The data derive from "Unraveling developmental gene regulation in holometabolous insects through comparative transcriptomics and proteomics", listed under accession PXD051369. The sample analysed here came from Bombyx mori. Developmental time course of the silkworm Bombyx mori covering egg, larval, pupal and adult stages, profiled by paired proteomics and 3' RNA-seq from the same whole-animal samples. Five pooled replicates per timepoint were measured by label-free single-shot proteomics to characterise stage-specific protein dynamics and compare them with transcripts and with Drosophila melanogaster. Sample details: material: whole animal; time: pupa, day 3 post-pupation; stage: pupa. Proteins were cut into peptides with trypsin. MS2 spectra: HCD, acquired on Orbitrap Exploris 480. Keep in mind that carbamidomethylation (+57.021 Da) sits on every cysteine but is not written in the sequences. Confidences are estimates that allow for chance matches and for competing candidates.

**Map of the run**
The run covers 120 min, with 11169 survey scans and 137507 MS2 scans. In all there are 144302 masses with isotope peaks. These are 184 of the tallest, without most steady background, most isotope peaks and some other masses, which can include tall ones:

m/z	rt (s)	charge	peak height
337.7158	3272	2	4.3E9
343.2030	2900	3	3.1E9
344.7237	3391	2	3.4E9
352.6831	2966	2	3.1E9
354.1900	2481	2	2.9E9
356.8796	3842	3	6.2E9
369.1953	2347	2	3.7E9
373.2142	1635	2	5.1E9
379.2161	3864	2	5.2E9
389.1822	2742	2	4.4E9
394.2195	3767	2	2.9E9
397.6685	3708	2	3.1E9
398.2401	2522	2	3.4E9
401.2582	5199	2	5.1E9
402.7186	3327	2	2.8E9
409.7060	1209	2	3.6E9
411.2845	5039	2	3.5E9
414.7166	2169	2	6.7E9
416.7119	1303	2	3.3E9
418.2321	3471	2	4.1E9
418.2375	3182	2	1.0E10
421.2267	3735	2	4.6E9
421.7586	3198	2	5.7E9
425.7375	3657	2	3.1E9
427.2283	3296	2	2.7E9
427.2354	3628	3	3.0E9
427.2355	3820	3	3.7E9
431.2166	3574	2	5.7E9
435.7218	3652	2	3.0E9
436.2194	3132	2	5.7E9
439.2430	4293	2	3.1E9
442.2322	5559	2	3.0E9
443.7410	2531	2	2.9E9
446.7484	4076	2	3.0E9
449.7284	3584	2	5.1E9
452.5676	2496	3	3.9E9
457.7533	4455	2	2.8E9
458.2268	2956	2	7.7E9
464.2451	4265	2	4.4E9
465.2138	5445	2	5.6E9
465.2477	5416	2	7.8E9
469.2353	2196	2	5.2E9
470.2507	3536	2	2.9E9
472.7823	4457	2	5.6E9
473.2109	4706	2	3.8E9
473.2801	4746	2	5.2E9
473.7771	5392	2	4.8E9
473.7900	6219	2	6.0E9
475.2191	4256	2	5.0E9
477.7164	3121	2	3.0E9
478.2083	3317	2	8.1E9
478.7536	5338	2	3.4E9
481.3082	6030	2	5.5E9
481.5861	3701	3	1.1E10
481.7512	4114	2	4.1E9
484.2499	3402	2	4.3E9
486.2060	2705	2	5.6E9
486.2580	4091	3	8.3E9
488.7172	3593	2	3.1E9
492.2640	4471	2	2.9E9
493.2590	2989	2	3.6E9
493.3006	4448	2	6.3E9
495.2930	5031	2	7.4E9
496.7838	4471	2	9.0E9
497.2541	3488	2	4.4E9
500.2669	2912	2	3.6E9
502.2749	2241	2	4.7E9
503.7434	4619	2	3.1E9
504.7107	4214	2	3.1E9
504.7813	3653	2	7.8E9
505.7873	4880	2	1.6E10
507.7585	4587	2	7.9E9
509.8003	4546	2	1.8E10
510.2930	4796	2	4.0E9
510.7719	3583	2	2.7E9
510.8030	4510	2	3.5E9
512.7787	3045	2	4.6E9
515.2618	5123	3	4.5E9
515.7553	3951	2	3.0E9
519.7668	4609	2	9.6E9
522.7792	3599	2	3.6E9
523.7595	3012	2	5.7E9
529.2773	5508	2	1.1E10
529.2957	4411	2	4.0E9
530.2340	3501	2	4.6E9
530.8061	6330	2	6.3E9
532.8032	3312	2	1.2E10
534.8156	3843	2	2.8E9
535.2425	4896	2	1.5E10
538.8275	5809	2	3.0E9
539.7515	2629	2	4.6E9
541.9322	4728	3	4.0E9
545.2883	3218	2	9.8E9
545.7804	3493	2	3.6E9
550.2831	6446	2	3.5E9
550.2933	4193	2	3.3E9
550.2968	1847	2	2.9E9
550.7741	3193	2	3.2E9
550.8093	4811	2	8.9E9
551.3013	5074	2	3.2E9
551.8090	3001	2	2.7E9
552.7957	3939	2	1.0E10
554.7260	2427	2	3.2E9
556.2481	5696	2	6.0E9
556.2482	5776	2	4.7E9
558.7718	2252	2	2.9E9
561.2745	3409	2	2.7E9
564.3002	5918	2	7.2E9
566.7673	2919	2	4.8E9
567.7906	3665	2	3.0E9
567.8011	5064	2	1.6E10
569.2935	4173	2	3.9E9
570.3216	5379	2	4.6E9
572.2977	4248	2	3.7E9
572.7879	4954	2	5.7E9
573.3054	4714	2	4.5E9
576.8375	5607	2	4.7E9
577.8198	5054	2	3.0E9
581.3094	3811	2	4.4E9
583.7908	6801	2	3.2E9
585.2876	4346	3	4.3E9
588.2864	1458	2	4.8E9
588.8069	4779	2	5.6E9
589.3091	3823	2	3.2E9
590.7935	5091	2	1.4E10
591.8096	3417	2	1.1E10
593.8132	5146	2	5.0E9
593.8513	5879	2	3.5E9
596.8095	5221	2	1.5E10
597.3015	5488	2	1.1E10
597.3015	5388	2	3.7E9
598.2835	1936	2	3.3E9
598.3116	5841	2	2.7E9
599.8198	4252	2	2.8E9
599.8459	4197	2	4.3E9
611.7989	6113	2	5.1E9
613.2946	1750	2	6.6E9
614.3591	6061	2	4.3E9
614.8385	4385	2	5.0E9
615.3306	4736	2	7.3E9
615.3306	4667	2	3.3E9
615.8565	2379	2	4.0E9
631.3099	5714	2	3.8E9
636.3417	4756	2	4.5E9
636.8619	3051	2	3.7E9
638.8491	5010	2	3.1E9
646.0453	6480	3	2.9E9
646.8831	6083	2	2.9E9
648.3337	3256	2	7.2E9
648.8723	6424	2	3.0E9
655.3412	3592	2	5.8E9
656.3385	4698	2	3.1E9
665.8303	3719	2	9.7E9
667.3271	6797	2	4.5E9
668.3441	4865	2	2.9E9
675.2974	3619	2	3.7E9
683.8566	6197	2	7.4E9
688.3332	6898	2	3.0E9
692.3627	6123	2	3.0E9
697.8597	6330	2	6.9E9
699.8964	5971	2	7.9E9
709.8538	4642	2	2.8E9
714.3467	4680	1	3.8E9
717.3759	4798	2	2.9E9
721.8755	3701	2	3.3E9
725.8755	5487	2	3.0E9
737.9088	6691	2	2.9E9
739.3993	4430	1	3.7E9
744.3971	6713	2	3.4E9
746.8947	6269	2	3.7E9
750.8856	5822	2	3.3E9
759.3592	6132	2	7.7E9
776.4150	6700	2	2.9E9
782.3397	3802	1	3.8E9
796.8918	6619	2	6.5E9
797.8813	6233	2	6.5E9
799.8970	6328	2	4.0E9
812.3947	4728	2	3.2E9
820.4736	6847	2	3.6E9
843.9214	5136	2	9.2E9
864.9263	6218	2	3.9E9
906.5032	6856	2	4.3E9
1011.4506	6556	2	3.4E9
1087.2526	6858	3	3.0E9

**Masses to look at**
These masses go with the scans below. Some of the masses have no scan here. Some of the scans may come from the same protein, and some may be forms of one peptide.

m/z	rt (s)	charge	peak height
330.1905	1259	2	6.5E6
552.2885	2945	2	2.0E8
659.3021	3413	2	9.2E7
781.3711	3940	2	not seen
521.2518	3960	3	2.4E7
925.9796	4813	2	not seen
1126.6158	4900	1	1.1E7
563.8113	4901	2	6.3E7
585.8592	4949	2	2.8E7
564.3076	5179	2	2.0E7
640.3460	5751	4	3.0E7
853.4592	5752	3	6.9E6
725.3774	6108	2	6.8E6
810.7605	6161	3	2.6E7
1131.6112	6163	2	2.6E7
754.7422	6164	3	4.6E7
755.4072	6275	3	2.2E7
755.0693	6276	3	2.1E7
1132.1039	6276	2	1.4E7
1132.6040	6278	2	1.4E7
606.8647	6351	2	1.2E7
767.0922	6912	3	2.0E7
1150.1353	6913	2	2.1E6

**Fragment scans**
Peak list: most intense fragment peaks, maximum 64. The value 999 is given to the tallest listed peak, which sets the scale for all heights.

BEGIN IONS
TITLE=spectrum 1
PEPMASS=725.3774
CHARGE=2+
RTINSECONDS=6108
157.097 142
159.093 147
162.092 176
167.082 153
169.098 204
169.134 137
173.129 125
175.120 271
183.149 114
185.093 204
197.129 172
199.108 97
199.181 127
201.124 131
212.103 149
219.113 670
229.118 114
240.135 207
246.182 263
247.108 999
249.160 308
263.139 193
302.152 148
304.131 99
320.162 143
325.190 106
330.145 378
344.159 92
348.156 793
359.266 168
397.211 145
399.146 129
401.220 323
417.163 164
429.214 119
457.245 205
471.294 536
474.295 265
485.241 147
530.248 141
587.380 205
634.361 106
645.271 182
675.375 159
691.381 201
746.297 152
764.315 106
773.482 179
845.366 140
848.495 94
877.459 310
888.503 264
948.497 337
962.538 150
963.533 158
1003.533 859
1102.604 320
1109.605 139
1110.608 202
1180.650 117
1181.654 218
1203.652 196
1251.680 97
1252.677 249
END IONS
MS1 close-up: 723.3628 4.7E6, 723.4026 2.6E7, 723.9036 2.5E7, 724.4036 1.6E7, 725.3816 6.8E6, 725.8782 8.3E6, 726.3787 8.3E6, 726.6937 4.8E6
What each peak is: y2+ +VK 246.182, y3+ +I 359.266, y4+ +D 474.295, y5+ +I 587.380, y7+ +SV 773.482, y8+ +D 888.503, y9+ +D 1003.533, y10+ +V 1102.604, y11+ +T 1203.652, b2+ +[Delta:H(2)C(2)]-YG 247.108, b3+ +T 348.156, b7+ 764.315, b3-H2O+ 330.145, b4-H2O+ 429.214, b7-H2O+ 746.297, b8-H2O+ 845.366, a1+ 162.092, a2+ 219.113, a3+ 320.162, int(TV-CO) 173.129, int(TV) 201.124, int(ID) 229.118, int(VDDS) 417.163
Peptide candidates:
1. [Delta:H(2)C(2)]-YGTVDDSVIDIVK, probability 90%
From: Uncharacterized protein (101742613, A0A8R2AQY0)

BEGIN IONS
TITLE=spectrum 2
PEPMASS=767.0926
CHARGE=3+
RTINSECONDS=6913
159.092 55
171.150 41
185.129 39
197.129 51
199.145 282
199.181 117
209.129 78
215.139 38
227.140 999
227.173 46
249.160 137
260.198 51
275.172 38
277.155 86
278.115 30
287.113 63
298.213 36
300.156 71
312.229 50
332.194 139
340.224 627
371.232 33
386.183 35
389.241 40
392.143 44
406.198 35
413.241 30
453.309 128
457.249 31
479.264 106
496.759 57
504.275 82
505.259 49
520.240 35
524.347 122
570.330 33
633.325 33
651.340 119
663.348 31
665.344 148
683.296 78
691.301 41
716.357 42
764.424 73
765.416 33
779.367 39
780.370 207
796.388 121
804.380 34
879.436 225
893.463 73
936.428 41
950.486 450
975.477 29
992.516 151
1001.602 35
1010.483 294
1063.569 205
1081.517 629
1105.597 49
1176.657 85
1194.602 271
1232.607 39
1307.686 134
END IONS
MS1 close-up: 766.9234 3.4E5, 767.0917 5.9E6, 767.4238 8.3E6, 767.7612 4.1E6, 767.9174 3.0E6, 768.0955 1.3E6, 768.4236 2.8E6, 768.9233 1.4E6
What each peak is: y2+ +LK 260.198, y3+ +E 389.241, y4+ +D 504.275, y5+ +F 651.340, y6+ +L 764.424, y7+ +E 893.463, y8+ +G 950.486, y9+ +L 1063.569, y10+ +I 1176.657, b2+ +IY 277.155, b3+ +E 406.198, b6+ +YNI 796.388, y3-H2O+ 371.232, y5-H2O+ 633.325, b6-NH3+ 779.367, b8-H2O+ 992.516, b9-H2O+ 1105.597, a2+ 249.160, int(LGE) 300.156, int(FDE) 392.143, int(ILGE) 413.241, int(EYNI) 520.240
Peptide candidates:
1. IYEYNILTIILGELFDELK, probability 90%
From: Uncharacterized protein (101742613, A0A8R2AQY0)

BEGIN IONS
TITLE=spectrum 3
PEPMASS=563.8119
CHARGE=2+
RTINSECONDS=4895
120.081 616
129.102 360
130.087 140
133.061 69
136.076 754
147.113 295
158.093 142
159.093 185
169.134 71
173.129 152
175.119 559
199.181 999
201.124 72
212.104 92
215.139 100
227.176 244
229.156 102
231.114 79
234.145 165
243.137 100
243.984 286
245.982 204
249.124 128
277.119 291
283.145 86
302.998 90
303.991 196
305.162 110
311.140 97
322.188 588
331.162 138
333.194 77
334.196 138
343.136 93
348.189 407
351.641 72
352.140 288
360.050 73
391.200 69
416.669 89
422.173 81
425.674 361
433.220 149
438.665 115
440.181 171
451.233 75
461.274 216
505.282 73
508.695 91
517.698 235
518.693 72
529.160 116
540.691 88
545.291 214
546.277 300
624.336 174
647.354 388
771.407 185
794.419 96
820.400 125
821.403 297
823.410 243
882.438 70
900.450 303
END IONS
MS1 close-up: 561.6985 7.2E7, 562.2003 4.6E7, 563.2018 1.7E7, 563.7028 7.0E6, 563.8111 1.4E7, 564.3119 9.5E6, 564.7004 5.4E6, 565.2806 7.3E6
What each peak is: y1+ +K 147.113, y2+ +S 234.145, y3+ +N 348.189, y4+ +I 461.274, y5+ +Y 624.336, y6+ +F 771.407, y7+ +E 900.450, b2+ +II 227.176, y1-H2O+ 129.102, y1-NH3+ 130.087, y3-NH3+ 331.162, y7-H2O+ 882.438, a2+ 199.181, int(YIN) 391.200, int(EFY-H2O) 422.173, int(EFY) 440.181, imm. F 120.081, imm. Y 136.076
Peptide candidates:
1. IIEFYINSK, probability 99%
From: Uncharacterized protein (A0A8R2AR03)

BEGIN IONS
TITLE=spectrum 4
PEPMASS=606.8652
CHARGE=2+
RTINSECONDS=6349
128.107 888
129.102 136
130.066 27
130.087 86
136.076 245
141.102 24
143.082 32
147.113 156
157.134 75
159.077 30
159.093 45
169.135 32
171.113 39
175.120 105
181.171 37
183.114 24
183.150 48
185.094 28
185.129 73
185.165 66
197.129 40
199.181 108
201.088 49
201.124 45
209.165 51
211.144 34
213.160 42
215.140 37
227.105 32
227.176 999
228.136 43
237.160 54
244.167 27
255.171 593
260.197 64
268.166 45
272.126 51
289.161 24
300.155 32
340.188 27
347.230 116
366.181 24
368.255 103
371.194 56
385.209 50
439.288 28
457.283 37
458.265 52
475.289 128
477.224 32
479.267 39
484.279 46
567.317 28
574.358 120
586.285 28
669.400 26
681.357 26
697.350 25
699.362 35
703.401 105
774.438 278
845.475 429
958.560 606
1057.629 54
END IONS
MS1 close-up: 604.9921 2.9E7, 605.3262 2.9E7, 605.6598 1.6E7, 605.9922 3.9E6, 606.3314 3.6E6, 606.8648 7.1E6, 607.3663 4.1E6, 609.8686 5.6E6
What each peak is: y1+ +K 147.113, y2+ +L 260.197, y3+ +S 347.230, y4+ +Q 475.289, y5+ +V 574.358, y6+ +E 703.401, y7+ +A 774.438, y8+ +A 845.475, y9+ +L 958.560, y10+ +V 1057.629, b2+ +[Acetyl]-LV 255.171, b3+ +L 368.255, b4+ +A 439.288, y1-H2O+ 129.102, y1-NH3+ 130.087, y4-H2O+ 457.283, y4-NH3+ 458.265, b2-H2O+ 237.160, a1+ 128.107, a2+ 227.176, int(AA) 143.082, int(LA-CO) 157.134, int(SL-H2O) 183.114, int(LA) 185.129, int(VL-CO) 185.165, int(AE) 201.088, int(SL) 201.124, int(VL) 213.160, int(VQ) 228.136, int(AAE) 272.126, int(AEV) 300.155, int(AAEV) 371.194, int(LAAE) 385.209
Peptide candidates:
1. [Acetyl]-LVLAAEVQSLK, probability 80%
2. something else, probability 20%
From: Uncharacterized protein (A0A8R2AR03), if the peptide is right

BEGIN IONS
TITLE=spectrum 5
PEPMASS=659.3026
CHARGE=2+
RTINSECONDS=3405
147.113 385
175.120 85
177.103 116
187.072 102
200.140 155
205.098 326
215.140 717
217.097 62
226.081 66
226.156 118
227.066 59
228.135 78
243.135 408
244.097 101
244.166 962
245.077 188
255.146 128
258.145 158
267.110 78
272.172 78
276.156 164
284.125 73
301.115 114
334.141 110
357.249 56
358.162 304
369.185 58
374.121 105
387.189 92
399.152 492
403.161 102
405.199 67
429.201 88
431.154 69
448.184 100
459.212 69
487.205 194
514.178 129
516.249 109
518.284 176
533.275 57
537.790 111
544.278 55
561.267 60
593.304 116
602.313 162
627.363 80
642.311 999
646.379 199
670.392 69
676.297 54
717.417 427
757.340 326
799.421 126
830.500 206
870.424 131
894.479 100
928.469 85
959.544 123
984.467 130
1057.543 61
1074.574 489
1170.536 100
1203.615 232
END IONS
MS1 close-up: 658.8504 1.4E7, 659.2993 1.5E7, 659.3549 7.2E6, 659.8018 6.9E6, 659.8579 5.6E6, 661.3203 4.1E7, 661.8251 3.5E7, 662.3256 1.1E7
What each peak is: y1+ +K 147.113, y2+ +P 244.166, y6+ 642.311, y7+ +D 757.340, y8+ +L 870.424, y9+ +N 984.467, y11+ +GE 1170.536, b2+ +FG 205.098, b3+ +E 334.141, b4+ +N 448.184, b5+ +L 561.267, b6+ +D 676.297, y2-H2O+ 226.156, b4-NH3+ 431.154, a2+ 177.103, a5+ 533.275, int(DPA) 284.125, int(GEN) 301.115, int(DPAD) 399.152
Peptide candidates:
1. FGENLDPADDPK, probability 99%
From: Uncharacterized protein (A0A8R2AR03)

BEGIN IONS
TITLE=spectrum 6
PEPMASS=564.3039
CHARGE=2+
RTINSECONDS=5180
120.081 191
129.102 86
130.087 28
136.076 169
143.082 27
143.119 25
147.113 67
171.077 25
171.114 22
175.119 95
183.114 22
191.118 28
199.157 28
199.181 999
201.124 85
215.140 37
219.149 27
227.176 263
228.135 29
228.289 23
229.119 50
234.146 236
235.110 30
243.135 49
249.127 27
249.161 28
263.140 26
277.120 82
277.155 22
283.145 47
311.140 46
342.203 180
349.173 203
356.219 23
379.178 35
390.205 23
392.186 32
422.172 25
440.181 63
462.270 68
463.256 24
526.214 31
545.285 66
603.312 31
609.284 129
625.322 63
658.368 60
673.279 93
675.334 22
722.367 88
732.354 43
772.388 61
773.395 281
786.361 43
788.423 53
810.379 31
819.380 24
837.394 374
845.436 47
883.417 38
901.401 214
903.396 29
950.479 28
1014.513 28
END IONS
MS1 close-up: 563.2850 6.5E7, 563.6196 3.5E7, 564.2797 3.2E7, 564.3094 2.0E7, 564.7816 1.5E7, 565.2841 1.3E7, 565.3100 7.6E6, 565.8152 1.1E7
Relative to scan 3, this peptide measures about 0.98 Da heavier. The peaks in common include that scan's b2+, y1+ and y2+. Shifted by that mass: scan 3's y3+ to 349.173, y5+ to 625.322, y6+ to 772.388.
What each peak is: y1+ +K 147.113, y2+ +S 234.146, y3+ +N[Deamidated] 349.173, y5+ +YI 625.322, y6+ +F 772.388, y8+ +IE 1014.513, b2+ +II 227.176, b3+ +E 356.219, y1-H2O+ 129.102, y1-NH3+ 130.087, y7-H2O+ 883.417, a2+ 199.181, int(IN[Deamidated]-CO) 201.124, int(IE-CO) 215.140, int(IN[Deamidated]) 229.119, int(IE) 243.135, int(YI-CO) 249.161, int(EF) 277.120, int(YI) 277.155, int(FY-CO) 283.145, int(FY) 311.140, int(IEF) 390.205, int(YIN[Deamidated]) 392.186, int(EFY-H2O) 422.172, int(EFY) 440.181, imm. F 120.081, imm. Y 136.076
Peptide candidates:
1. IIEFYIN[Deamidated]SK, probability 99%
From: Uncharacterized protein (A0A8R2AR03)

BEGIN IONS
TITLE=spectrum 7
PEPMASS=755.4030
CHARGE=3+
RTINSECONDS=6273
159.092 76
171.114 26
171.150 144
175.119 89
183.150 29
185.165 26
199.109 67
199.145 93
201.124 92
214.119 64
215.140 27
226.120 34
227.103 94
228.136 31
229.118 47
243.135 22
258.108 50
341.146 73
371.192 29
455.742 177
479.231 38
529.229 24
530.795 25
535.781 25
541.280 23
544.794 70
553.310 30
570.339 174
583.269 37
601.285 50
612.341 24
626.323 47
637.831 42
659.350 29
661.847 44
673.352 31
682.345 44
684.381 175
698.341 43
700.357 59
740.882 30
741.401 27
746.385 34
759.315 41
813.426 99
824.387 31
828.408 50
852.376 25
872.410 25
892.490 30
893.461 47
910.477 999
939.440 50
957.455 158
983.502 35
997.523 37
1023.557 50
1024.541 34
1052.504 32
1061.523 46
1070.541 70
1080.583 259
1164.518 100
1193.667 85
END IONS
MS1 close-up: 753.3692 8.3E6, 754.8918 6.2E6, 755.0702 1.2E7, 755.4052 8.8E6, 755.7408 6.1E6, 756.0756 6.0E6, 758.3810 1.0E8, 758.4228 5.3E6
What each peak is: y1+ +R 175.119, y5+ 570.339, y6+ +N 684.381, y7+ +E 813.426, y8+ +P 910.477, y8++ 455.742, y9+ +L 1023.557, y10+ +G 1080.583, y11+ +L 1193.667, b2+ +VV 199.145, b6+ 601.285, b7+ +V 700.357, b8+ +Q 828.408, b9+ +E 957.455, b10+ +I 1070.541, y5-NH3+ 553.310, b6-H2O+ 583.269, b7-H2O+ 682.345, b9-H2O+ 939.440, a2+ 171.150, int(LG) 171.114, int(PE-CO) 199.109, int(VT) 201.124, int(EI-CO) 215.140, int(PE) 227.103, int(VQ) 228.136, int(EI) 243.135, int(QE) 258.108, int(PEN) 341.146, int(QEI) 371.192
Peptide candidates:
1. VVTEN[Deamidated]GVQEILGLPENPAQVR picked at isotope +1, probability 90%
From: Uncharacterized protein (101742613, A0A8R2AQY0)

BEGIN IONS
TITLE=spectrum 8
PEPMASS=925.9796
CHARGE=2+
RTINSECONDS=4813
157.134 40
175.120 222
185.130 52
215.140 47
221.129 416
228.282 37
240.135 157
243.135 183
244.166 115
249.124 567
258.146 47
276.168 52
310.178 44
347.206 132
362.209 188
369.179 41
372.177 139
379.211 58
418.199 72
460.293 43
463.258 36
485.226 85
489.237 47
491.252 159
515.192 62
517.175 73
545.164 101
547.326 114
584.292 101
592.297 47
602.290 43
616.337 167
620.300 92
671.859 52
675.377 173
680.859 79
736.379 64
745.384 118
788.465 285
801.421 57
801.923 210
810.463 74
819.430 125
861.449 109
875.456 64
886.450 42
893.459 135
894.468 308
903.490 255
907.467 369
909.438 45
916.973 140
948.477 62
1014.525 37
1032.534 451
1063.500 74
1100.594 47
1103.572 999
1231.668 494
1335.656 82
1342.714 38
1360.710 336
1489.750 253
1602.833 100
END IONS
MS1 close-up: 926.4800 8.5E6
What each peak is: y1+ +R 175.120, y2+ +T 276.168, y3+ +A 347.206, y4+ +I 460.293, y5+ +S 547.326, y6+ +Q 675.377, y7+ +I 788.465, y8+ +D 903.490, y9+ +E 1032.534, y10+ +A 1103.572, y11+ +K 1231.668, y11++ 616.337, y12+ +E 1360.710, y12++ 680.859, y13+ +E 1489.750, y13++ 745.384, y14+ +L 1602.833, y14++ 801.923, y15++ +F 875.456, b2+ +TF 249.124, b3+ +L 362.209, b4+ +E 491.252, b5+ +E 620.300, b7+ +KA 819.430, b8+ +E 948.477, b9+ +D 1063.500, y9-H2O+ 1014.525, y12-H2O+ 1342.714, y12-H2O++ 671.859, y13-H2O++ 736.379, b5-H2O+ 602.290, b7-H2O+ 801.421, a2+ 221.129, a4+ 463.258, a5+ 592.297, precursor-H2O++ 916.973, int(IA-CO) 157.134, int(IA) 185.130, int(LE-CO) 215.140, int(EK-H2O) 240.135, int(LE) 243.135, int(EK) 258.146, int(LEE) 372.177
Peptide candidates:
1. TFLEEKAEDIQSIATR, probability 99%
From: Uncharacterized protein (101742613, A0A8R2AQY0)

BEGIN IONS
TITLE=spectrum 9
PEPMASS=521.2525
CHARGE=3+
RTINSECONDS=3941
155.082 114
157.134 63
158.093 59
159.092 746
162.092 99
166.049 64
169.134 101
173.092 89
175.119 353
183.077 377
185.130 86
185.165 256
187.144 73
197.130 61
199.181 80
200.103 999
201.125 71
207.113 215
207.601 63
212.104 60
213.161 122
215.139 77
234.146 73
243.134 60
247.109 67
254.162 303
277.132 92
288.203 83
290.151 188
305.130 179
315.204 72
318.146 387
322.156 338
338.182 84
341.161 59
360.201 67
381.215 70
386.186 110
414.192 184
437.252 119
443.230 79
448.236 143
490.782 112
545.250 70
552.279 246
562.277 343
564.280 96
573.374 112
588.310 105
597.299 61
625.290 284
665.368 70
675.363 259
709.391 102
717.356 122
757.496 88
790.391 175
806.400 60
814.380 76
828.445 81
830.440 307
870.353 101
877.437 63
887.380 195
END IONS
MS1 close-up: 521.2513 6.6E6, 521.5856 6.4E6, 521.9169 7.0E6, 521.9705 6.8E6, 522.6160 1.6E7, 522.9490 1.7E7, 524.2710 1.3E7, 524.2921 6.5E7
What each peak is: y1+ +R 175.119, y2+ +I 288.203, y3+ +C 448.236, y4+ +N 562.277, y5+ +L 675.363, y5++ 338.182, y6+ +D 790.391, b2+ +RP 254.162, b3+ +C 414.192, b3++ 207.601, b5+ +PN 625.290, b7+ +FD 887.380, y1-NH3+ 158.093, y4-NH3+ 545.250, b7-NH3+ 870.353, a5+ 597.299
Peptide candidates:
1. RPCPNFDLNCIR, probability 99%
From: Uncharacterized protein (A0A8R2AR03)

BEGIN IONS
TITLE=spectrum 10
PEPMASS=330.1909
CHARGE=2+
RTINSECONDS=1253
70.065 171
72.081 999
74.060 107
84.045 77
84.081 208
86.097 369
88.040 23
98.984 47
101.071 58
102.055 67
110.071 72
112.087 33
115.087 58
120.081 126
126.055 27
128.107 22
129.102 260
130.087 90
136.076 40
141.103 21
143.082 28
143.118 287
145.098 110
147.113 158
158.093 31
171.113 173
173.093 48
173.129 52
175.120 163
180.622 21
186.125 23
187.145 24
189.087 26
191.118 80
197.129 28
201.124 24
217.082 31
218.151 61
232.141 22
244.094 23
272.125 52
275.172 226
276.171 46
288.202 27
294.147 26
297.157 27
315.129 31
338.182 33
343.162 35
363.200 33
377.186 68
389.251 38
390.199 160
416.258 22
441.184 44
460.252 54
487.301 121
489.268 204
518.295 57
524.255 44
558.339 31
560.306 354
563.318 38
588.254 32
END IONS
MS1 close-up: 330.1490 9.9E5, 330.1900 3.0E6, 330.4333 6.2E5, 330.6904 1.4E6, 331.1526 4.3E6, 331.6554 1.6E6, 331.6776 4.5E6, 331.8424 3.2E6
What each peak is: y1+ +K 147.113, y2+ +A 218.151, y3+ +G 275.172, y4+ +D 390.199, y5+ +V 489.268, y6+ +A 560.306, b2+ +VA 171.113, y1-H2O+ 129.102, y1-NH3+ 130.087, y2-NH3+ 201.124, a2+ 143.118, int(DGA) 244.094, int(VDG) 272.125, int(AVDG) 343.162, imm. V 72.081, imm. K-NH3 84.081, imm. D 88.040
Peptide candidates:
1. VAVDGAK, probability 95%
From: Uncharacterized protein (101742613, A0A8R2AQY0)

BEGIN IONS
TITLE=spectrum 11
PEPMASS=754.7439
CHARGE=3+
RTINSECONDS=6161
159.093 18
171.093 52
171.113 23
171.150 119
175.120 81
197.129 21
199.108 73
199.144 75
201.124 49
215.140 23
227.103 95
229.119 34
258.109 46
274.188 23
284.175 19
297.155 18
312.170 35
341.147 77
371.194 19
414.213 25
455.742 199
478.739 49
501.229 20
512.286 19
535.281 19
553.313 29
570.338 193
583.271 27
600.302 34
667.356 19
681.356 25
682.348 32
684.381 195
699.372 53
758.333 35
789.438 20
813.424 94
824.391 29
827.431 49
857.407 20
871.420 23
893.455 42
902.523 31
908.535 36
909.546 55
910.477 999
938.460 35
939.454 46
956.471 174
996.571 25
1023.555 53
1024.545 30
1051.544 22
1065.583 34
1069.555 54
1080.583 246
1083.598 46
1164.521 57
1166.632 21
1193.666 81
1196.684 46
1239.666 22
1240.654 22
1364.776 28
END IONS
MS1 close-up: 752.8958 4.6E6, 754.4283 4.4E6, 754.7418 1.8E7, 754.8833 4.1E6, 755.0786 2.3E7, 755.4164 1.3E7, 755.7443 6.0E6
What each peak is: y1+ +R 175.120, y2+ +V 274.188, y5+ +PAQ 570.338, y6+ +N 684.381, y7+ +E 813.424, y8+ +P 910.477, y8++ 455.742, y9+ +L 1023.555, y9++ 512.286, y10+ +G 1080.583, y11+ +L 1193.666, b2+ +VV 199.144, b6+ 600.302, b7+ +V 699.372, b8+ +Q 827.431, b9+ +E 956.471, b10+ +I 1069.555, b12+ +LG 1239.666, y5-NH3+ 553.313, y6-NH3+ 667.356, y8-NH3+ 893.455, b6-NH3+ 583.271, b7-H2O+ 681.356, b7-NH3+ 682.348, b9-H2O+ 938.460, b10-H2O+ 1051.544, a2+ 171.150, int(LG) 171.113, int(PE-CO) 199.108, int(VT) 201.124, int(PE) 227.103, int(QE) 258.109, int(PAQ) 297.155, int(PEN) 341.147, int(QEI) 371.194
Peptide candidates:
1. VVTENGVQEILGLPENPAQVR, probability 99%
From: Uncharacterized protein (101742613, A0A8R2AQY0)

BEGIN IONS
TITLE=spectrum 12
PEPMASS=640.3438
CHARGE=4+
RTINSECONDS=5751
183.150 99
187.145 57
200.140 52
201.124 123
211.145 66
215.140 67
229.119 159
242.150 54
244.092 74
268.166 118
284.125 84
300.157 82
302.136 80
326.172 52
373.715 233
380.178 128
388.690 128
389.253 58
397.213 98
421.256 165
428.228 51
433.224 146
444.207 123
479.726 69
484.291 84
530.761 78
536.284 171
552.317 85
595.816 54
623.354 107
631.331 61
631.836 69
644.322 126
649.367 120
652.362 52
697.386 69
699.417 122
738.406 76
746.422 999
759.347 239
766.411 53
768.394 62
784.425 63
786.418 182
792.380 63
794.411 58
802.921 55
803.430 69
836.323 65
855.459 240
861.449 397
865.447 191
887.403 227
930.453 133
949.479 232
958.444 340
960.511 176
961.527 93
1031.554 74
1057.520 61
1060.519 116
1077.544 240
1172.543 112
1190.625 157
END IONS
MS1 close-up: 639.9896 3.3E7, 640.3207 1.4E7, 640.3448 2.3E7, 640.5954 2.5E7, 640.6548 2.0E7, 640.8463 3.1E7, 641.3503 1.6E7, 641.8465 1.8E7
What each peak is: y3+ +NKK 389.253, y4+ +Y 552.317, y5+ +A 623.354, y6+ +Y 786.418, y7+ +Y 949.479, y8+ +Q 1077.544, y9+ +I 1190.625, y9++ 595.816, y10++ +L 652.362, y12++ +AT 738.406, y13++ +E 802.921, b2+ +LD 229.119, b3+ +A 300.157, b7+ 697.386, b8+ +S 784.425, b9+ +A 855.459, b9++ 428.228, y8-NH3+ 1060.519, y8-NH3++ 530.761, y13-NH3++ 794.411, b8-H2O+ 766.411, a2+ 201.124, int(EAT-H2O) 284.125, int(EAT) 302.136
Peptide candidates:
1. LDAKPTASAVEATLIQYYAYNKK, probability 99%
From: Uncharacterized protein (101742613, A0A8R2AQY0)
Probable co-eluting peptide: VRDLCDQAVDPLDFVR, 3+, precursor 639.99. Ions: y3+ 421.256, b4+ 484.291, y4+ 536.284, b5+ 644.322, y5+ 649.367, y6+ 746.422, b6+ 759.347, y7+ 861.449, b7+ 887.403, b8+ 958.444, y9+ 1031.554, b9+ 1057.520, b10+ 1172.543

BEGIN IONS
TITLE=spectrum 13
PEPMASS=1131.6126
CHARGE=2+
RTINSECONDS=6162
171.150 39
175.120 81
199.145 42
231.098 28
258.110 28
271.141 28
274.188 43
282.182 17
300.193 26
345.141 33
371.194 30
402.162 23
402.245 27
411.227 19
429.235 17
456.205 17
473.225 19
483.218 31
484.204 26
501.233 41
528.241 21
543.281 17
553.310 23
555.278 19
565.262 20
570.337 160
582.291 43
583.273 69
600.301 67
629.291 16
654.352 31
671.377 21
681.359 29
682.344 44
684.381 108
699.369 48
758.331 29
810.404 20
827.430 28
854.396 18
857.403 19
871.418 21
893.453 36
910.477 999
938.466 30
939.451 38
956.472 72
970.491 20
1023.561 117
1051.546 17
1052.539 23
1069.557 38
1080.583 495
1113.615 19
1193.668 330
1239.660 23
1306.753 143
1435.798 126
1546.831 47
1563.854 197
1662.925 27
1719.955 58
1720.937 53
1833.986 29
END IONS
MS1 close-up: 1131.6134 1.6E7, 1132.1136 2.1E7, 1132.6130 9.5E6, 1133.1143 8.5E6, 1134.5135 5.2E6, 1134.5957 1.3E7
The same neutral mass as scan 11, in a different charge state and at about the same time. Recurring here: scan 11's y1+, y2+, y5+, y6+, y8+, y9+, y10+ and y11+.
What each peak is: y1+ +R 175.120, y2+ +V 274.188, y3+ +Q 402.245, y5+ +PA 570.337, y6+ +N 684.381, y8+ +PE 910.477, y9+ +L 1023.561, y10+ +G 1080.583, y11+ +L 1193.668, y12+ +I 1306.753, y13+ +E 1435.798, y14+ +Q 1563.854, y15+ +V 1662.925, y16+ +G 1719.955, y17+ +N 1833.986, b2+ +VV 199.145, b3+ +T 300.193, b4+ +E 429.235, b5+ +N 543.281, b6+ +G 600.301, b7+ +V 699.369, b8+ +Q 827.430, b9+ +E 956.472, b10+ +I 1069.557, b12+ +LG 1239.660, y5-NH3+ 553.310, y8-NH3+ 893.453, y14-NH3+ 1546.831, b3-H2O+ 282.182, b4-H2O+ 411.227, b6-H2O+ 582.291, b6-NH3+ 583.273, b7-H2O+ 681.359, b7-NH3+ 682.344, b8-NH3+ 810.404, b9-H2O+ 938.466, b9-NH3+ 939.451, b10-H2O+ 1051.546, b10-NH3+ 1052.539, a2+ 171.150, a7+ 671.377, int(TE) 231.098, int(QE) 258.110, int(NGV) 271.141, int(TEN) 345.141, int(QEI) 371.194, int(TENG) 402.162
Peptide candidates:
1. VVTENGVQEILGLPENPAQVR, probability 99%
From: Uncharacterized protein (101742613, A0A8R2AQY0)

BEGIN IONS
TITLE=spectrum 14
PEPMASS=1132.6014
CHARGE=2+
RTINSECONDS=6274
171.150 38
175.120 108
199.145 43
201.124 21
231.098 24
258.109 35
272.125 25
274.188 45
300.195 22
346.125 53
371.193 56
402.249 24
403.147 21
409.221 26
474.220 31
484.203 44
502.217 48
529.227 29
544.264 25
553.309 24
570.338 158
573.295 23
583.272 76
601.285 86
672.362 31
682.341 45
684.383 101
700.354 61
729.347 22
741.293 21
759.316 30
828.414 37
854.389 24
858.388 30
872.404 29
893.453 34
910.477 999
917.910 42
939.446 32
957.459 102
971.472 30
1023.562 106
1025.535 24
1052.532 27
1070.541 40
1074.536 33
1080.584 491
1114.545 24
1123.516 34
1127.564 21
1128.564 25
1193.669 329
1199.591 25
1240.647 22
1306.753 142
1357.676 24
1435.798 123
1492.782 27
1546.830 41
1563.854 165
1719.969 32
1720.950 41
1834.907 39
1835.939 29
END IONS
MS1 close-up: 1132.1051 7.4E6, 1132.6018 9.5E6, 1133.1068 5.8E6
What each peak is: y1+ +R 175.120, y2+ +V 274.188, y3+ +Q 402.249, y5+ +PA 570.338, y6+ +N 684.383, y8+ +PE 910.477, y9+ +L 1023.562, y10+ +G 1080.584, y11+ +L 1193.669, y12+ +I 1306.753, y13+ +E 1435.798, y14+ +Q 1563.854, b2+ +VV 199.145, b3+ +T 300.195, b5+ +EN[Deamidated] 544.264, b6+ +G 601.285, b7+ +V 700.354, b8+ +Q 828.414, b9+ +E 957.459, b10+ +I 1070.541, b12+ +LG 1240.647, y5-NH3+ 553.309, y8-NH3+ 893.453, y14-NH3+ 1546.830, b6-H2O+ 583.272, b7-H2O+ 682.341, b9-H2O+ 939.446, b10-H2O+ 1052.532, a2+ 171.150, a6+ 573.295, a7+ 672.362, int(VT) 201.124, int(TE) 231.098, int(QE) 258.109, int(N[Deamidated]GV) 272.125, int(TEN[Deamidated]) 346.125, int(QEI) 371.193, int(TEN[Deamidated]G) 403.147
Peptide candidates:
1. VVTEN[Deamidated]GVQEILGLPENPAQVR picked at isotope +1, probability 90%
From: Uncharacterized protein (101742613, A0A8R2AQY0)

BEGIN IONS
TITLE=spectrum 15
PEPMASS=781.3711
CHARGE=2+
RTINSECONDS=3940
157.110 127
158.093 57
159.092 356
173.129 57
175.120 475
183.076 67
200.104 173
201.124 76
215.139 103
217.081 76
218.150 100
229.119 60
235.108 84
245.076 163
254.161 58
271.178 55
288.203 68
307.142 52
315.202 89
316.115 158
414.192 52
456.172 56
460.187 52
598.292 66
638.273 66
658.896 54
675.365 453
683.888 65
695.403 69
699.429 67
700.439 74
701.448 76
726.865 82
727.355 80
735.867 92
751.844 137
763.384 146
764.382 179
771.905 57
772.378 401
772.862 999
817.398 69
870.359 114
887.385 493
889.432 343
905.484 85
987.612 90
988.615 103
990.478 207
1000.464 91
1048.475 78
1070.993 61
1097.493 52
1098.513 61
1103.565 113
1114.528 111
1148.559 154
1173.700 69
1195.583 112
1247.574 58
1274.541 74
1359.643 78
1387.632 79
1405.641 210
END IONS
The same neutral mass as scan 9, at another charge and at about the same time. Shared peaks include scan 9's b2+, b3+, b7+, y1+, y2+ and y5+.
What each peak is: y1+ +R 175.120, y2+ +I 288.203, y5+ +LNC 675.365, y9+ 1148.559, y11+ +PC 1405.641, b2+ +RP 254.161, b3+ +C 414.192, b7+ 887.385, b8+ +L 1000.464, b9+ +N 1114.528, b10+ +C 1274.541, b11+ +I 1387.632, y1-H2O+ 157.110, y1-NH3+ 158.093, y2-NH3+ 271.178, b7-NH3+ 870.359, b9-NH3+ 1097.493, precursor-H2O++ 772.378, precursor-NH3++ 772.862, int(DL-CO) 201.124, int(DL) 229.119
Peptide candidates:
1. RPCPNFDLNCIR, probability 99%
From: Uncharacterized protein (A0A8R2AR03)

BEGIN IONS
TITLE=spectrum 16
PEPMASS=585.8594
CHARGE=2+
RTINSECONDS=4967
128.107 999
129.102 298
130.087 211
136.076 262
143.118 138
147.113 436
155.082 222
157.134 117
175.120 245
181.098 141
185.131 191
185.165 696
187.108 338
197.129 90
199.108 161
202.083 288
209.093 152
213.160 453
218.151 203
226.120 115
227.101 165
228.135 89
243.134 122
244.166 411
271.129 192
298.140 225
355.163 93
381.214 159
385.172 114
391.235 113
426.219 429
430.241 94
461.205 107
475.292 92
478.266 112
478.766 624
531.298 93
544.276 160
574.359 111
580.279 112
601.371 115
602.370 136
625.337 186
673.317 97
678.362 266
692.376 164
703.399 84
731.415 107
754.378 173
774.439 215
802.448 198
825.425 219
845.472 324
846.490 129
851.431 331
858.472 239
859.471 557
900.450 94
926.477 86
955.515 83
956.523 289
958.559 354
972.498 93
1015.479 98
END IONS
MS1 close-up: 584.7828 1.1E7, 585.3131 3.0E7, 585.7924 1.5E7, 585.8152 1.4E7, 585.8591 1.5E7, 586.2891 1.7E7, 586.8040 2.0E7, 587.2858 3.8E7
What each peak is: y1+ +K 147.113, y4+ +QSL 475.292, y5+ +V 574.359, y6+ +E 703.399, y7+ +A 774.439, y8+ +A 845.472, y9+ +L 958.559, b2+ +LV 213.160, y1-H2O+ 129.102, y1-NH3+ 130.087, a2+ 185.165
Peptide candidates:
1. LVLAAEVQSLK, probability 99%
From: Uncharacterized protein (A0A8R2AR03)

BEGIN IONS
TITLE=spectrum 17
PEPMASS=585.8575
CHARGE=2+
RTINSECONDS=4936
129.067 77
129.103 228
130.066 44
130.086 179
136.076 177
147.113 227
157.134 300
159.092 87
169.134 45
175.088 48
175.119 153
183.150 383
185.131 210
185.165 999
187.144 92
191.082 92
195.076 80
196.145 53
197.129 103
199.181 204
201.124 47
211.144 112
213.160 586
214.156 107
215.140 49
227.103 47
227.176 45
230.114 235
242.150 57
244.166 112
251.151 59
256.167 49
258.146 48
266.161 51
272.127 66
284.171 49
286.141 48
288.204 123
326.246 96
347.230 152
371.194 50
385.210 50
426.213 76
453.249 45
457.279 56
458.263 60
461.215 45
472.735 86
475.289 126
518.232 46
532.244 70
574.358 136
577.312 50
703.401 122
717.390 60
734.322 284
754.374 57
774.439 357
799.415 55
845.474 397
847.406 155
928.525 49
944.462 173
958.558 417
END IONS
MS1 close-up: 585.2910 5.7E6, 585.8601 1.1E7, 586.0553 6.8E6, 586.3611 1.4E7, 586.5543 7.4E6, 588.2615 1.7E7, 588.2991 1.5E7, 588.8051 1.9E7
The same precursor as scan 16. Recurring here: scan 16's b2+, y1+, y4+, y5+, y6+, y7+, y8+ and y9+.
What each peak is: y1+ +K 147.113, y3+ +SL 347.230, y4+ +Q 475.289, y5+ +V 574.358, y6+ +E 703.401, y7+ +A 774.439, y8+ +A 845.474, y9+ +L 958.558, b2+ +LV 213.160, b3+ +L 326.246, y1-H2O+ 129.103, y1-NH3+ 130.086, y4-H2O+ 457.279, y4-NH3+ 458.263, a2+ 185.165, int(SL) 201.124, int(LAA) 256.167, int(AAE) 272.127, int(AAEV) 371.194, int(LAAE) 385.210
Peptide candidates:
1. LVLAAEVQSLK, probability 99%
From: Uncharacterized protein (A0A8R2AR03)

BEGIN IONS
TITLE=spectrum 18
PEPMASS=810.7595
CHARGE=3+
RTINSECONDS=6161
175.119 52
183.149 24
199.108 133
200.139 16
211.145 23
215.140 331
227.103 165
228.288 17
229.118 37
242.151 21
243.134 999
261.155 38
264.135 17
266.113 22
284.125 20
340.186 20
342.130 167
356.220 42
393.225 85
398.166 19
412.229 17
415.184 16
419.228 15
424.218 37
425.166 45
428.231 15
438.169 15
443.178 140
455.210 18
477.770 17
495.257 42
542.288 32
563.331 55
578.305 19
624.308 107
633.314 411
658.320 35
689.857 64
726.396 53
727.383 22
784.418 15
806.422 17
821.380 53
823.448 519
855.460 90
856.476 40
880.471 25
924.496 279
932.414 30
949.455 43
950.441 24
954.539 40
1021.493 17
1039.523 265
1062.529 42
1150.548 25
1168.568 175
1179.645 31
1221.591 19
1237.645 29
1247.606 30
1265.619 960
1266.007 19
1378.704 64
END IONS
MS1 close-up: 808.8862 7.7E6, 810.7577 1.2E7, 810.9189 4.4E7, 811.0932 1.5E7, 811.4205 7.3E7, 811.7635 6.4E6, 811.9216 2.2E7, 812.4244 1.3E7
Compared with scan 12, this peptide measures about 128.09 Da lighter. Recurring here: that scan's b2+, b8+, b9+ and b9++. Moved by the same mass: scan 12's y3+ to 261.155 (y2+ here), y4+ to 424.218 (y3+ here), y5+ to 495.257 (y4+ here), y6+ to 658.320 (y5+ here), y7+ to 821.380 (y6+ here).
What each peak is: y2+ +NK 261.155, y3+ +Y 424.218, y4+ +A 495.257, y5+ +Y 658.320, y6+ +Y 821.380, y7+ +Q 949.455, y8+ +I 1062.529, b2+ +LD 229.118, b8+ 784.418, b9+ +A 855.460, b9++ 428.231, b10+ +V 954.539, b10++ 477.770, b11++ +E 542.288, y7-NH3+ 932.414, b7-H2O++ 340.186, b9-H2O++ 419.228, b13-H2O+ 1237.645
Peptide candidates:
1. LDAKPTASAVEATLIQYYAYNK, probability 90%
From: Uncharacterized protein (101742613, A0A8R2AQY0)
Probable co-eluting peptide: IEIPEDTPYGIFAR, 2+, precursor 810.92. Ions: y1+ 175.119, b2+ 243.134, b3+ 356.220, y3+ 393.225, y5+ 563.331, y6+ 726.396, y7+ 823.448, y8+ 924.496, y9+ 1039.523, y10+ 1168.568, y11+ 1265.619, y12+ 1378.704

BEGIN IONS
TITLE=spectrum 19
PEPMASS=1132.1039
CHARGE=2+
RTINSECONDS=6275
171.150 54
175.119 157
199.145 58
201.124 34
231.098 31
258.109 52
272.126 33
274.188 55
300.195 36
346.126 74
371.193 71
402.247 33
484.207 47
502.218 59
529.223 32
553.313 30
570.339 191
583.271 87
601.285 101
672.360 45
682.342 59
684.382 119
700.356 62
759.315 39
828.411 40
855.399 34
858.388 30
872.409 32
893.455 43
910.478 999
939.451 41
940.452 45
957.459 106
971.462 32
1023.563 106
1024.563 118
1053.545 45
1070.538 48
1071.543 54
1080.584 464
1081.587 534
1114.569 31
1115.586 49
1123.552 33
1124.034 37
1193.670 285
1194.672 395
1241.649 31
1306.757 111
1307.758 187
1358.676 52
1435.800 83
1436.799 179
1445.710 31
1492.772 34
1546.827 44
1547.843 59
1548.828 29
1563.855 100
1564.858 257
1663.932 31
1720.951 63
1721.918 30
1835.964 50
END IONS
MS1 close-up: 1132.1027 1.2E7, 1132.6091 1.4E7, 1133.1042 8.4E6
Against scan 13, the neutral mass is about 0.98 Da heavier. Recurring here: that scan's y6+, y8+, y9+, y10+, y11+, y12+, y13+ and y14+. Shifted by that mass: that scan's b6+ to 601.285, b7+ to 700.356, b8+ to 828.411, b9+ to 957.459, b10+ to 1070.538.
What each peak is: y1+ +R 175.119, y2+ +V 274.188, y3+ +Q 402.247, y5+ +PA 570.339, y6+ +N 684.382, y8+ +PE 910.478, y9+ +L 1023.563, y10+ +G 1080.584, y11+ +L 1193.670, y12+ +I 1306.757, y13+ +E 1435.800, y14+ +Q 1563.855, b2+ +VV 199.145, b3+ +T 300.195, b6+ +EN[Deamidated]G 601.285, b7+ +V 700.356, b8+ +Q 828.411, b9+ +E 957.459, b10+ +I 1070.538, y5-NH3+ 553.313, y8-NH3+ 893.455, y14-NH3+ 1546.827, b6-H2O+ 583.271, b7-H2O+ 682.342, b9-H2O+ 939.451, a2+ 171.150, a7+ 672.360, int(VT) 201.124, int(TE) 231.098, int(QE) 258.109, int(N[Deamidated]GV) 272.126, int(TEN[Deamidated]) 346.126, int(QEI) 371.193, b9-H2O+ isotope 940.452, y9+ isotope 1024.563, b10+ isotope 1071.543, y10+ isotope 1081.587, y11+ isotope 1194.672, y14-NH3+ isotope 1547.843
Peptide candidates:
1. VVTEN[Deamidated]GVQEILGLPENPAQVR, probability 90%
From: Uncharacterized protein (101742613, A0A8R2AQY0)

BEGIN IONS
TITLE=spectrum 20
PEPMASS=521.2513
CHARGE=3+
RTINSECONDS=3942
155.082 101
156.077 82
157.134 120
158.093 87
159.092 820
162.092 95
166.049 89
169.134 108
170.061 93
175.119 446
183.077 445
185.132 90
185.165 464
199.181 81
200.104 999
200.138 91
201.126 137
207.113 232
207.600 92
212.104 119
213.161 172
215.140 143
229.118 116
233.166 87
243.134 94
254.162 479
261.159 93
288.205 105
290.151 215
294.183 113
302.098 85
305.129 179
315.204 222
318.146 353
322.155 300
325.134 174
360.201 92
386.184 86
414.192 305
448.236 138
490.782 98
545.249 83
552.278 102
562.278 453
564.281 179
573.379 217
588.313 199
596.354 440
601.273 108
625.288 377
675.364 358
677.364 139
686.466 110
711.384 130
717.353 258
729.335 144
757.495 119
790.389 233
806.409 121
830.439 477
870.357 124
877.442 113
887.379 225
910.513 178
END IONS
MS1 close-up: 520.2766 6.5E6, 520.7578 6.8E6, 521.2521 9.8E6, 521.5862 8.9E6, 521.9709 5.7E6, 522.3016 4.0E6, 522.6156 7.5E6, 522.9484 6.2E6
The same precursor as scan 9 and at about the same time. Shared peaks include that scan's b5+, b7+, y1+, y2+, y3+, y4+, y5+ and y6+.
What each peak is: y1+ +R 175.119, y2+ +I 288.205, y3+ +C 448.236, y4+ +N 562.278, y5+ +L 675.364, y6+ +D 790.389, b2+ +RP 254.162, b3+ +C 414.192, b3++ 207.600, b5+ +PN 625.288, b7+ +FD 887.379, y1-NH3+ 158.093, y4-NH3+ 545.249, b7-NH3+ 870.357
Peptide candidates:
1. RPCPNFDLNCIR, probability 99%
From: Uncharacterized protein (A0A8R2AR03)

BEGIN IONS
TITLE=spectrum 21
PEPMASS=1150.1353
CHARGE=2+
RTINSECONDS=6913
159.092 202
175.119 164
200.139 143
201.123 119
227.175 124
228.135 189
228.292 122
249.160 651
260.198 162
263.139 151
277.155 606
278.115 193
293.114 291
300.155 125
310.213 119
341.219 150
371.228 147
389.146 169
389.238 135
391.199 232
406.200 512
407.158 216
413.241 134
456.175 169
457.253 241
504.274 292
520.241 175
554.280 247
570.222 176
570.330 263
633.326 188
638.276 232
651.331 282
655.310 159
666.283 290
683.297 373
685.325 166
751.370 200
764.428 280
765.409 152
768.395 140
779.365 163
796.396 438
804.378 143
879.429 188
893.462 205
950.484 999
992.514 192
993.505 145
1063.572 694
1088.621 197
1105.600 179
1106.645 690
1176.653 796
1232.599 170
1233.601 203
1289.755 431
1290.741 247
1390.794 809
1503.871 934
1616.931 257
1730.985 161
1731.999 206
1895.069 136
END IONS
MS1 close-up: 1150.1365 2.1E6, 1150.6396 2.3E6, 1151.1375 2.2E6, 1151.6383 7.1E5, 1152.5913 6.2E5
The same neutral mass as scan 2, in a different charge state and at about the same time. Recurring here: scan 2's y3+, y4+, y5+, y6+, y7+, y8+, y9+ and y10+.
What each peak is: y2+ +LK 260.198, y3+ +E 389.238, y4+ +D 504.274, y5+ +F 651.331, y6+ +L 764.428, y7+ +E 893.462, y8+ +G 950.484, y9+ +L 1063.572, y10+ +I 1176.653, y11+ +I 1289.755, y12+ +T 1390.794, y13+ +L 1503.871, y14+ +I 1616.931, y15+ +N 1730.985, b2+ +IY 277.155, b3+ +E 406.200, b5+ +YN 683.297, b6+ +I 796.396, y3-H2O+ 371.228, y5-H2O+ 633.326, b5-NH3+ 666.283, b6-NH3+ 779.365, b8-H2O+ 992.514, b8-NH3+ 993.505, b9-H2O+ 1105.600, a2+ 249.160, a5+ 655.310, a6+ 768.395, int(NI-CO) 200.139, int(IL) 227.175, int(NI) 228.135, int(YN) 278.115, int(YE) 293.114, int(LGE) 300.155, int(NIL) 341.219, int(EYN-H2O) 389.146, int(YNI) 391.199, int(EYN) 407.158, int(ILGE) 413.241, int(YEY) 456.175, int(EYNI) 520.241, int(YEYN) 570.222, y15+ isotope 1731.999
Peptide candidates:
1. IYEYNILTIILGELFDELK, probability 90%
From: Uncharacterized protein (101742613, A0A8R2AQY0)

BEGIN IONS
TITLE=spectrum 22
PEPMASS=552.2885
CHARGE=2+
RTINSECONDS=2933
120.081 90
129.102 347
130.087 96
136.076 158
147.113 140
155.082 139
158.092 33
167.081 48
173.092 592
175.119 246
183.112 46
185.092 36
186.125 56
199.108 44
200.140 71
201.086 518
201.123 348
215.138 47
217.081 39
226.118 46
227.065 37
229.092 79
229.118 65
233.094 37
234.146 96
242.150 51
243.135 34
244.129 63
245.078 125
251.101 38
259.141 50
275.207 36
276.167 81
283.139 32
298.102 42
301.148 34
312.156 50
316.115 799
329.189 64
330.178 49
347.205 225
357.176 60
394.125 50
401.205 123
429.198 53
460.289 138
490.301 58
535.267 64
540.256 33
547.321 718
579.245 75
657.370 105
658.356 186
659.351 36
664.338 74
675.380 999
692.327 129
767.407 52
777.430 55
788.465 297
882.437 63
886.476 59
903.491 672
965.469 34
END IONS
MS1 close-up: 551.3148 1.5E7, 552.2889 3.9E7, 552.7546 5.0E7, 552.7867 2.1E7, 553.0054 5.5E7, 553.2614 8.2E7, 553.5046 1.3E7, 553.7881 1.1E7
Relative to scan 8, the neutral mass is about 747.38 Da lighter. Recurring here: that scan's y1+, y2+, y3+, y4+, y5+, y6+, y7+ and y8+. Moved by the same mass: scan 8's b9+ to 316.115 (b3+ here).
What each peak is: y1+ +R 175.119, y2+ +T 276.167, y3+ +A 347.205, y4+ +I 460.289, y5+ +S 547.321, y6+ +Q 675.380, y7+ +I 788.465, y8+ +D 903.491, b2+ +AE 201.086, b3+ +D 316.115, b4+ +I 429.198, y1-NH3+ 158.092, y2-NH3+ 259.141, y3-NH3+ 330.178, y6-H2O+ 657.370, y6-NH3+ 658.356, b3-H2O+ 298.102, a2+ 173.092, a4+ 401.205, int(SI-H2O) 183.112, int(SI) 201.123, int(ED-CO) 217.081, int(ED-H2O) 227.065, int(DI) 229.118, int(IQ) 242.150, int(ED) 245.078, int(DIQ) 357.176
Peptide candidates:
1. AEDIQSIATR, probability 99%
From: Uncharacterized protein (101742613, A0A8R2AQY0)
Probable co-eluting peptide: IGKDYDIEMNM[Oxidation]DNYTNKK, 4+, precursor 552.75. Ions: y1+ 147.113, y2+ 275.207, y4+ 490.301, b6+ 692.327, y6+ 767.407, y7+ 882.437

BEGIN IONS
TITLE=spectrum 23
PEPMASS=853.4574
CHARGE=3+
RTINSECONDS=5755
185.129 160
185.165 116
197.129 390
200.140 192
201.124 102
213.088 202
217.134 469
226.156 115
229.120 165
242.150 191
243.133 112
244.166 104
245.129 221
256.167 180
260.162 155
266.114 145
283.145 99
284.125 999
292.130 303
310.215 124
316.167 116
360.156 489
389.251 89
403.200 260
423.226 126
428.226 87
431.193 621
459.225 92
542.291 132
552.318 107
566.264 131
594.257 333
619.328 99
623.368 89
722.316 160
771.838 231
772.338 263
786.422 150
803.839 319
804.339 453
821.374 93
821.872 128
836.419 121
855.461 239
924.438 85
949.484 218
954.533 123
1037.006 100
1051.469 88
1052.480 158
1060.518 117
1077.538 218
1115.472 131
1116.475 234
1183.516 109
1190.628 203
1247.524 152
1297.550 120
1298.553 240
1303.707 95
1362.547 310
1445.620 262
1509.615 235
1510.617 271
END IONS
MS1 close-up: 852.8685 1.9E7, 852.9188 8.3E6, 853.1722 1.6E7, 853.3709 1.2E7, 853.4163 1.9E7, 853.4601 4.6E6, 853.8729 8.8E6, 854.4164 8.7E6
Same neutral mass as scan 12, at another charge and at about the same time. The peaks in common include that scan's b2+, b9+, y3+, y4+, y6+, y7+, y8+ and y9+.
What each peak is: y3+ +NKK 389.251, y4+ +Y 552.318, y6+ +YA 786.422, y7+ +Y 949.484, y8+ +Q 1077.538, y9+ +I 1190.628, y10+ +L 1303.707, b2+ +LD 229.120, b9+ 855.461, b10+ +V 954.533, b11++ +E 542.291, y8-NH3+ 1060.518, b13-H2O++ 619.328, a2+ 201.124
Peptide candidates:
1. LDAKPTASAVEATLIQYYAYNKK, probability 99%
From: Uncharacterized protein (101742613, A0A8R2AQY0)

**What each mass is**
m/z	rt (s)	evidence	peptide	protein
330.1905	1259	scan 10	VAVDGAK	Uncharacterized protein (A0A8R2AQY0)
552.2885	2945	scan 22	AEDIQSIATR	Uncharacterized protein (A0A8R2AQY0)
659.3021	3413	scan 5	FGENLDPADDPK	Uncharacterized protein (A0A8R2AR03)
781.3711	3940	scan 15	RPCPNFDLNCIR	Uncharacterized protein (A0A8R2AR03)
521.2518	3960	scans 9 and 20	RPCPNFDLNCIR	Uncharacterized protein (A0A8R2AR03)
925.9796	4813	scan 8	TFLEEKAEDIQSIATR	Uncharacterized protein (A0A8R2AQY0)
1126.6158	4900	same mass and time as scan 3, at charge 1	IIEFYINSK	Uncharacterized protein (A0A8R2AR03)
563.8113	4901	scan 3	IIEFYINSK	Uncharacterized protein (A0A8R2AR03)
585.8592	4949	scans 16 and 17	LVLAAEVQSLK	Uncharacterized protein (A0A8R2AR03)
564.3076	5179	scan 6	IIEFYIN[Deamidated]SK	Uncharacterized protein (A0A8R2AR03)
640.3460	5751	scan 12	LDAKPTASAVEATLIQYYAYNKK	Uncharacterized protein (A0A8R2AQY0)
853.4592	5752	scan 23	LDAKPTASAVEATLIQYYAYNKK	Uncharacterized protein (A0A8R2AQY0)
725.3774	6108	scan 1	[Delta:H(2)C(2)]-YGTVDDSVIDIVK	Uncharacterized protein (A0A8R2AQY0)
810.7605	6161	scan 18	LDAKPTASAVEATLIQYYAYNK	Uncharacterized protein (A0A8R2AQY0)
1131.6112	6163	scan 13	VVTENGVQEILGLPENPAQVR	Uncharacterized protein (A0A8R2AQY0)
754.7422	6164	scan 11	VVTENGVQEILGLPENPAQVR	Uncharacterized protein (A0A8R2AQY0)
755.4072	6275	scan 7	VVTEN[Deamidated]GVQEILGLPENPAQVR picked at isotope +1	Uncharacterized protein (A0A8R2AQY0)
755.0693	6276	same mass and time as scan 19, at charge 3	VVTEN[Deamidated]GVQEILGLPENPAQVR	Uncharacterized protein (A0A8R2AQY0)
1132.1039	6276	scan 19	VVTEN[Deamidated]GVQEILGLPENPAQVR	Uncharacterized protein (A0A8R2AQY0)
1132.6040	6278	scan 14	VVTEN[Deamidated]GVQEILGLPENPAQVR picked at isotope +1	Uncharacterized protein (A0A8R2AQY0)
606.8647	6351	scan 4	[Acetyl]-LVLAAEVQSLK (uncertain)	Uncharacterized protein (A0A8R2AR03), if the peptide is right
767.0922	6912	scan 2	IYEYNILTIILGELFDELK	Uncharacterized protein (A0A8R2AQY0)
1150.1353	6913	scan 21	IYEYNILTIILGELFDELK	Uncharacterized protein (A0A8R2AQY0)

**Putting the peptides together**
- Scans 1, 2, 7, 8, 10, 11, 12, 13, 14, 18, 19, 21, 22 and 23: 8 peptides of Uncharacterized protein (101742613, A0A8R2AQY0). These scans cover residues 141-153, 180-186, 210-230 and 266-323 of its 330 residues.
- Scans 3, 5, 6, 9, 15, 16, 17 and 20: 4 peptides of Uncharacterized protein (A0A8R2AR03). These scans cover residues 21-32, 36-47, 98-106 and 110-120 of its 239 residues. Scan 4 may belong here too.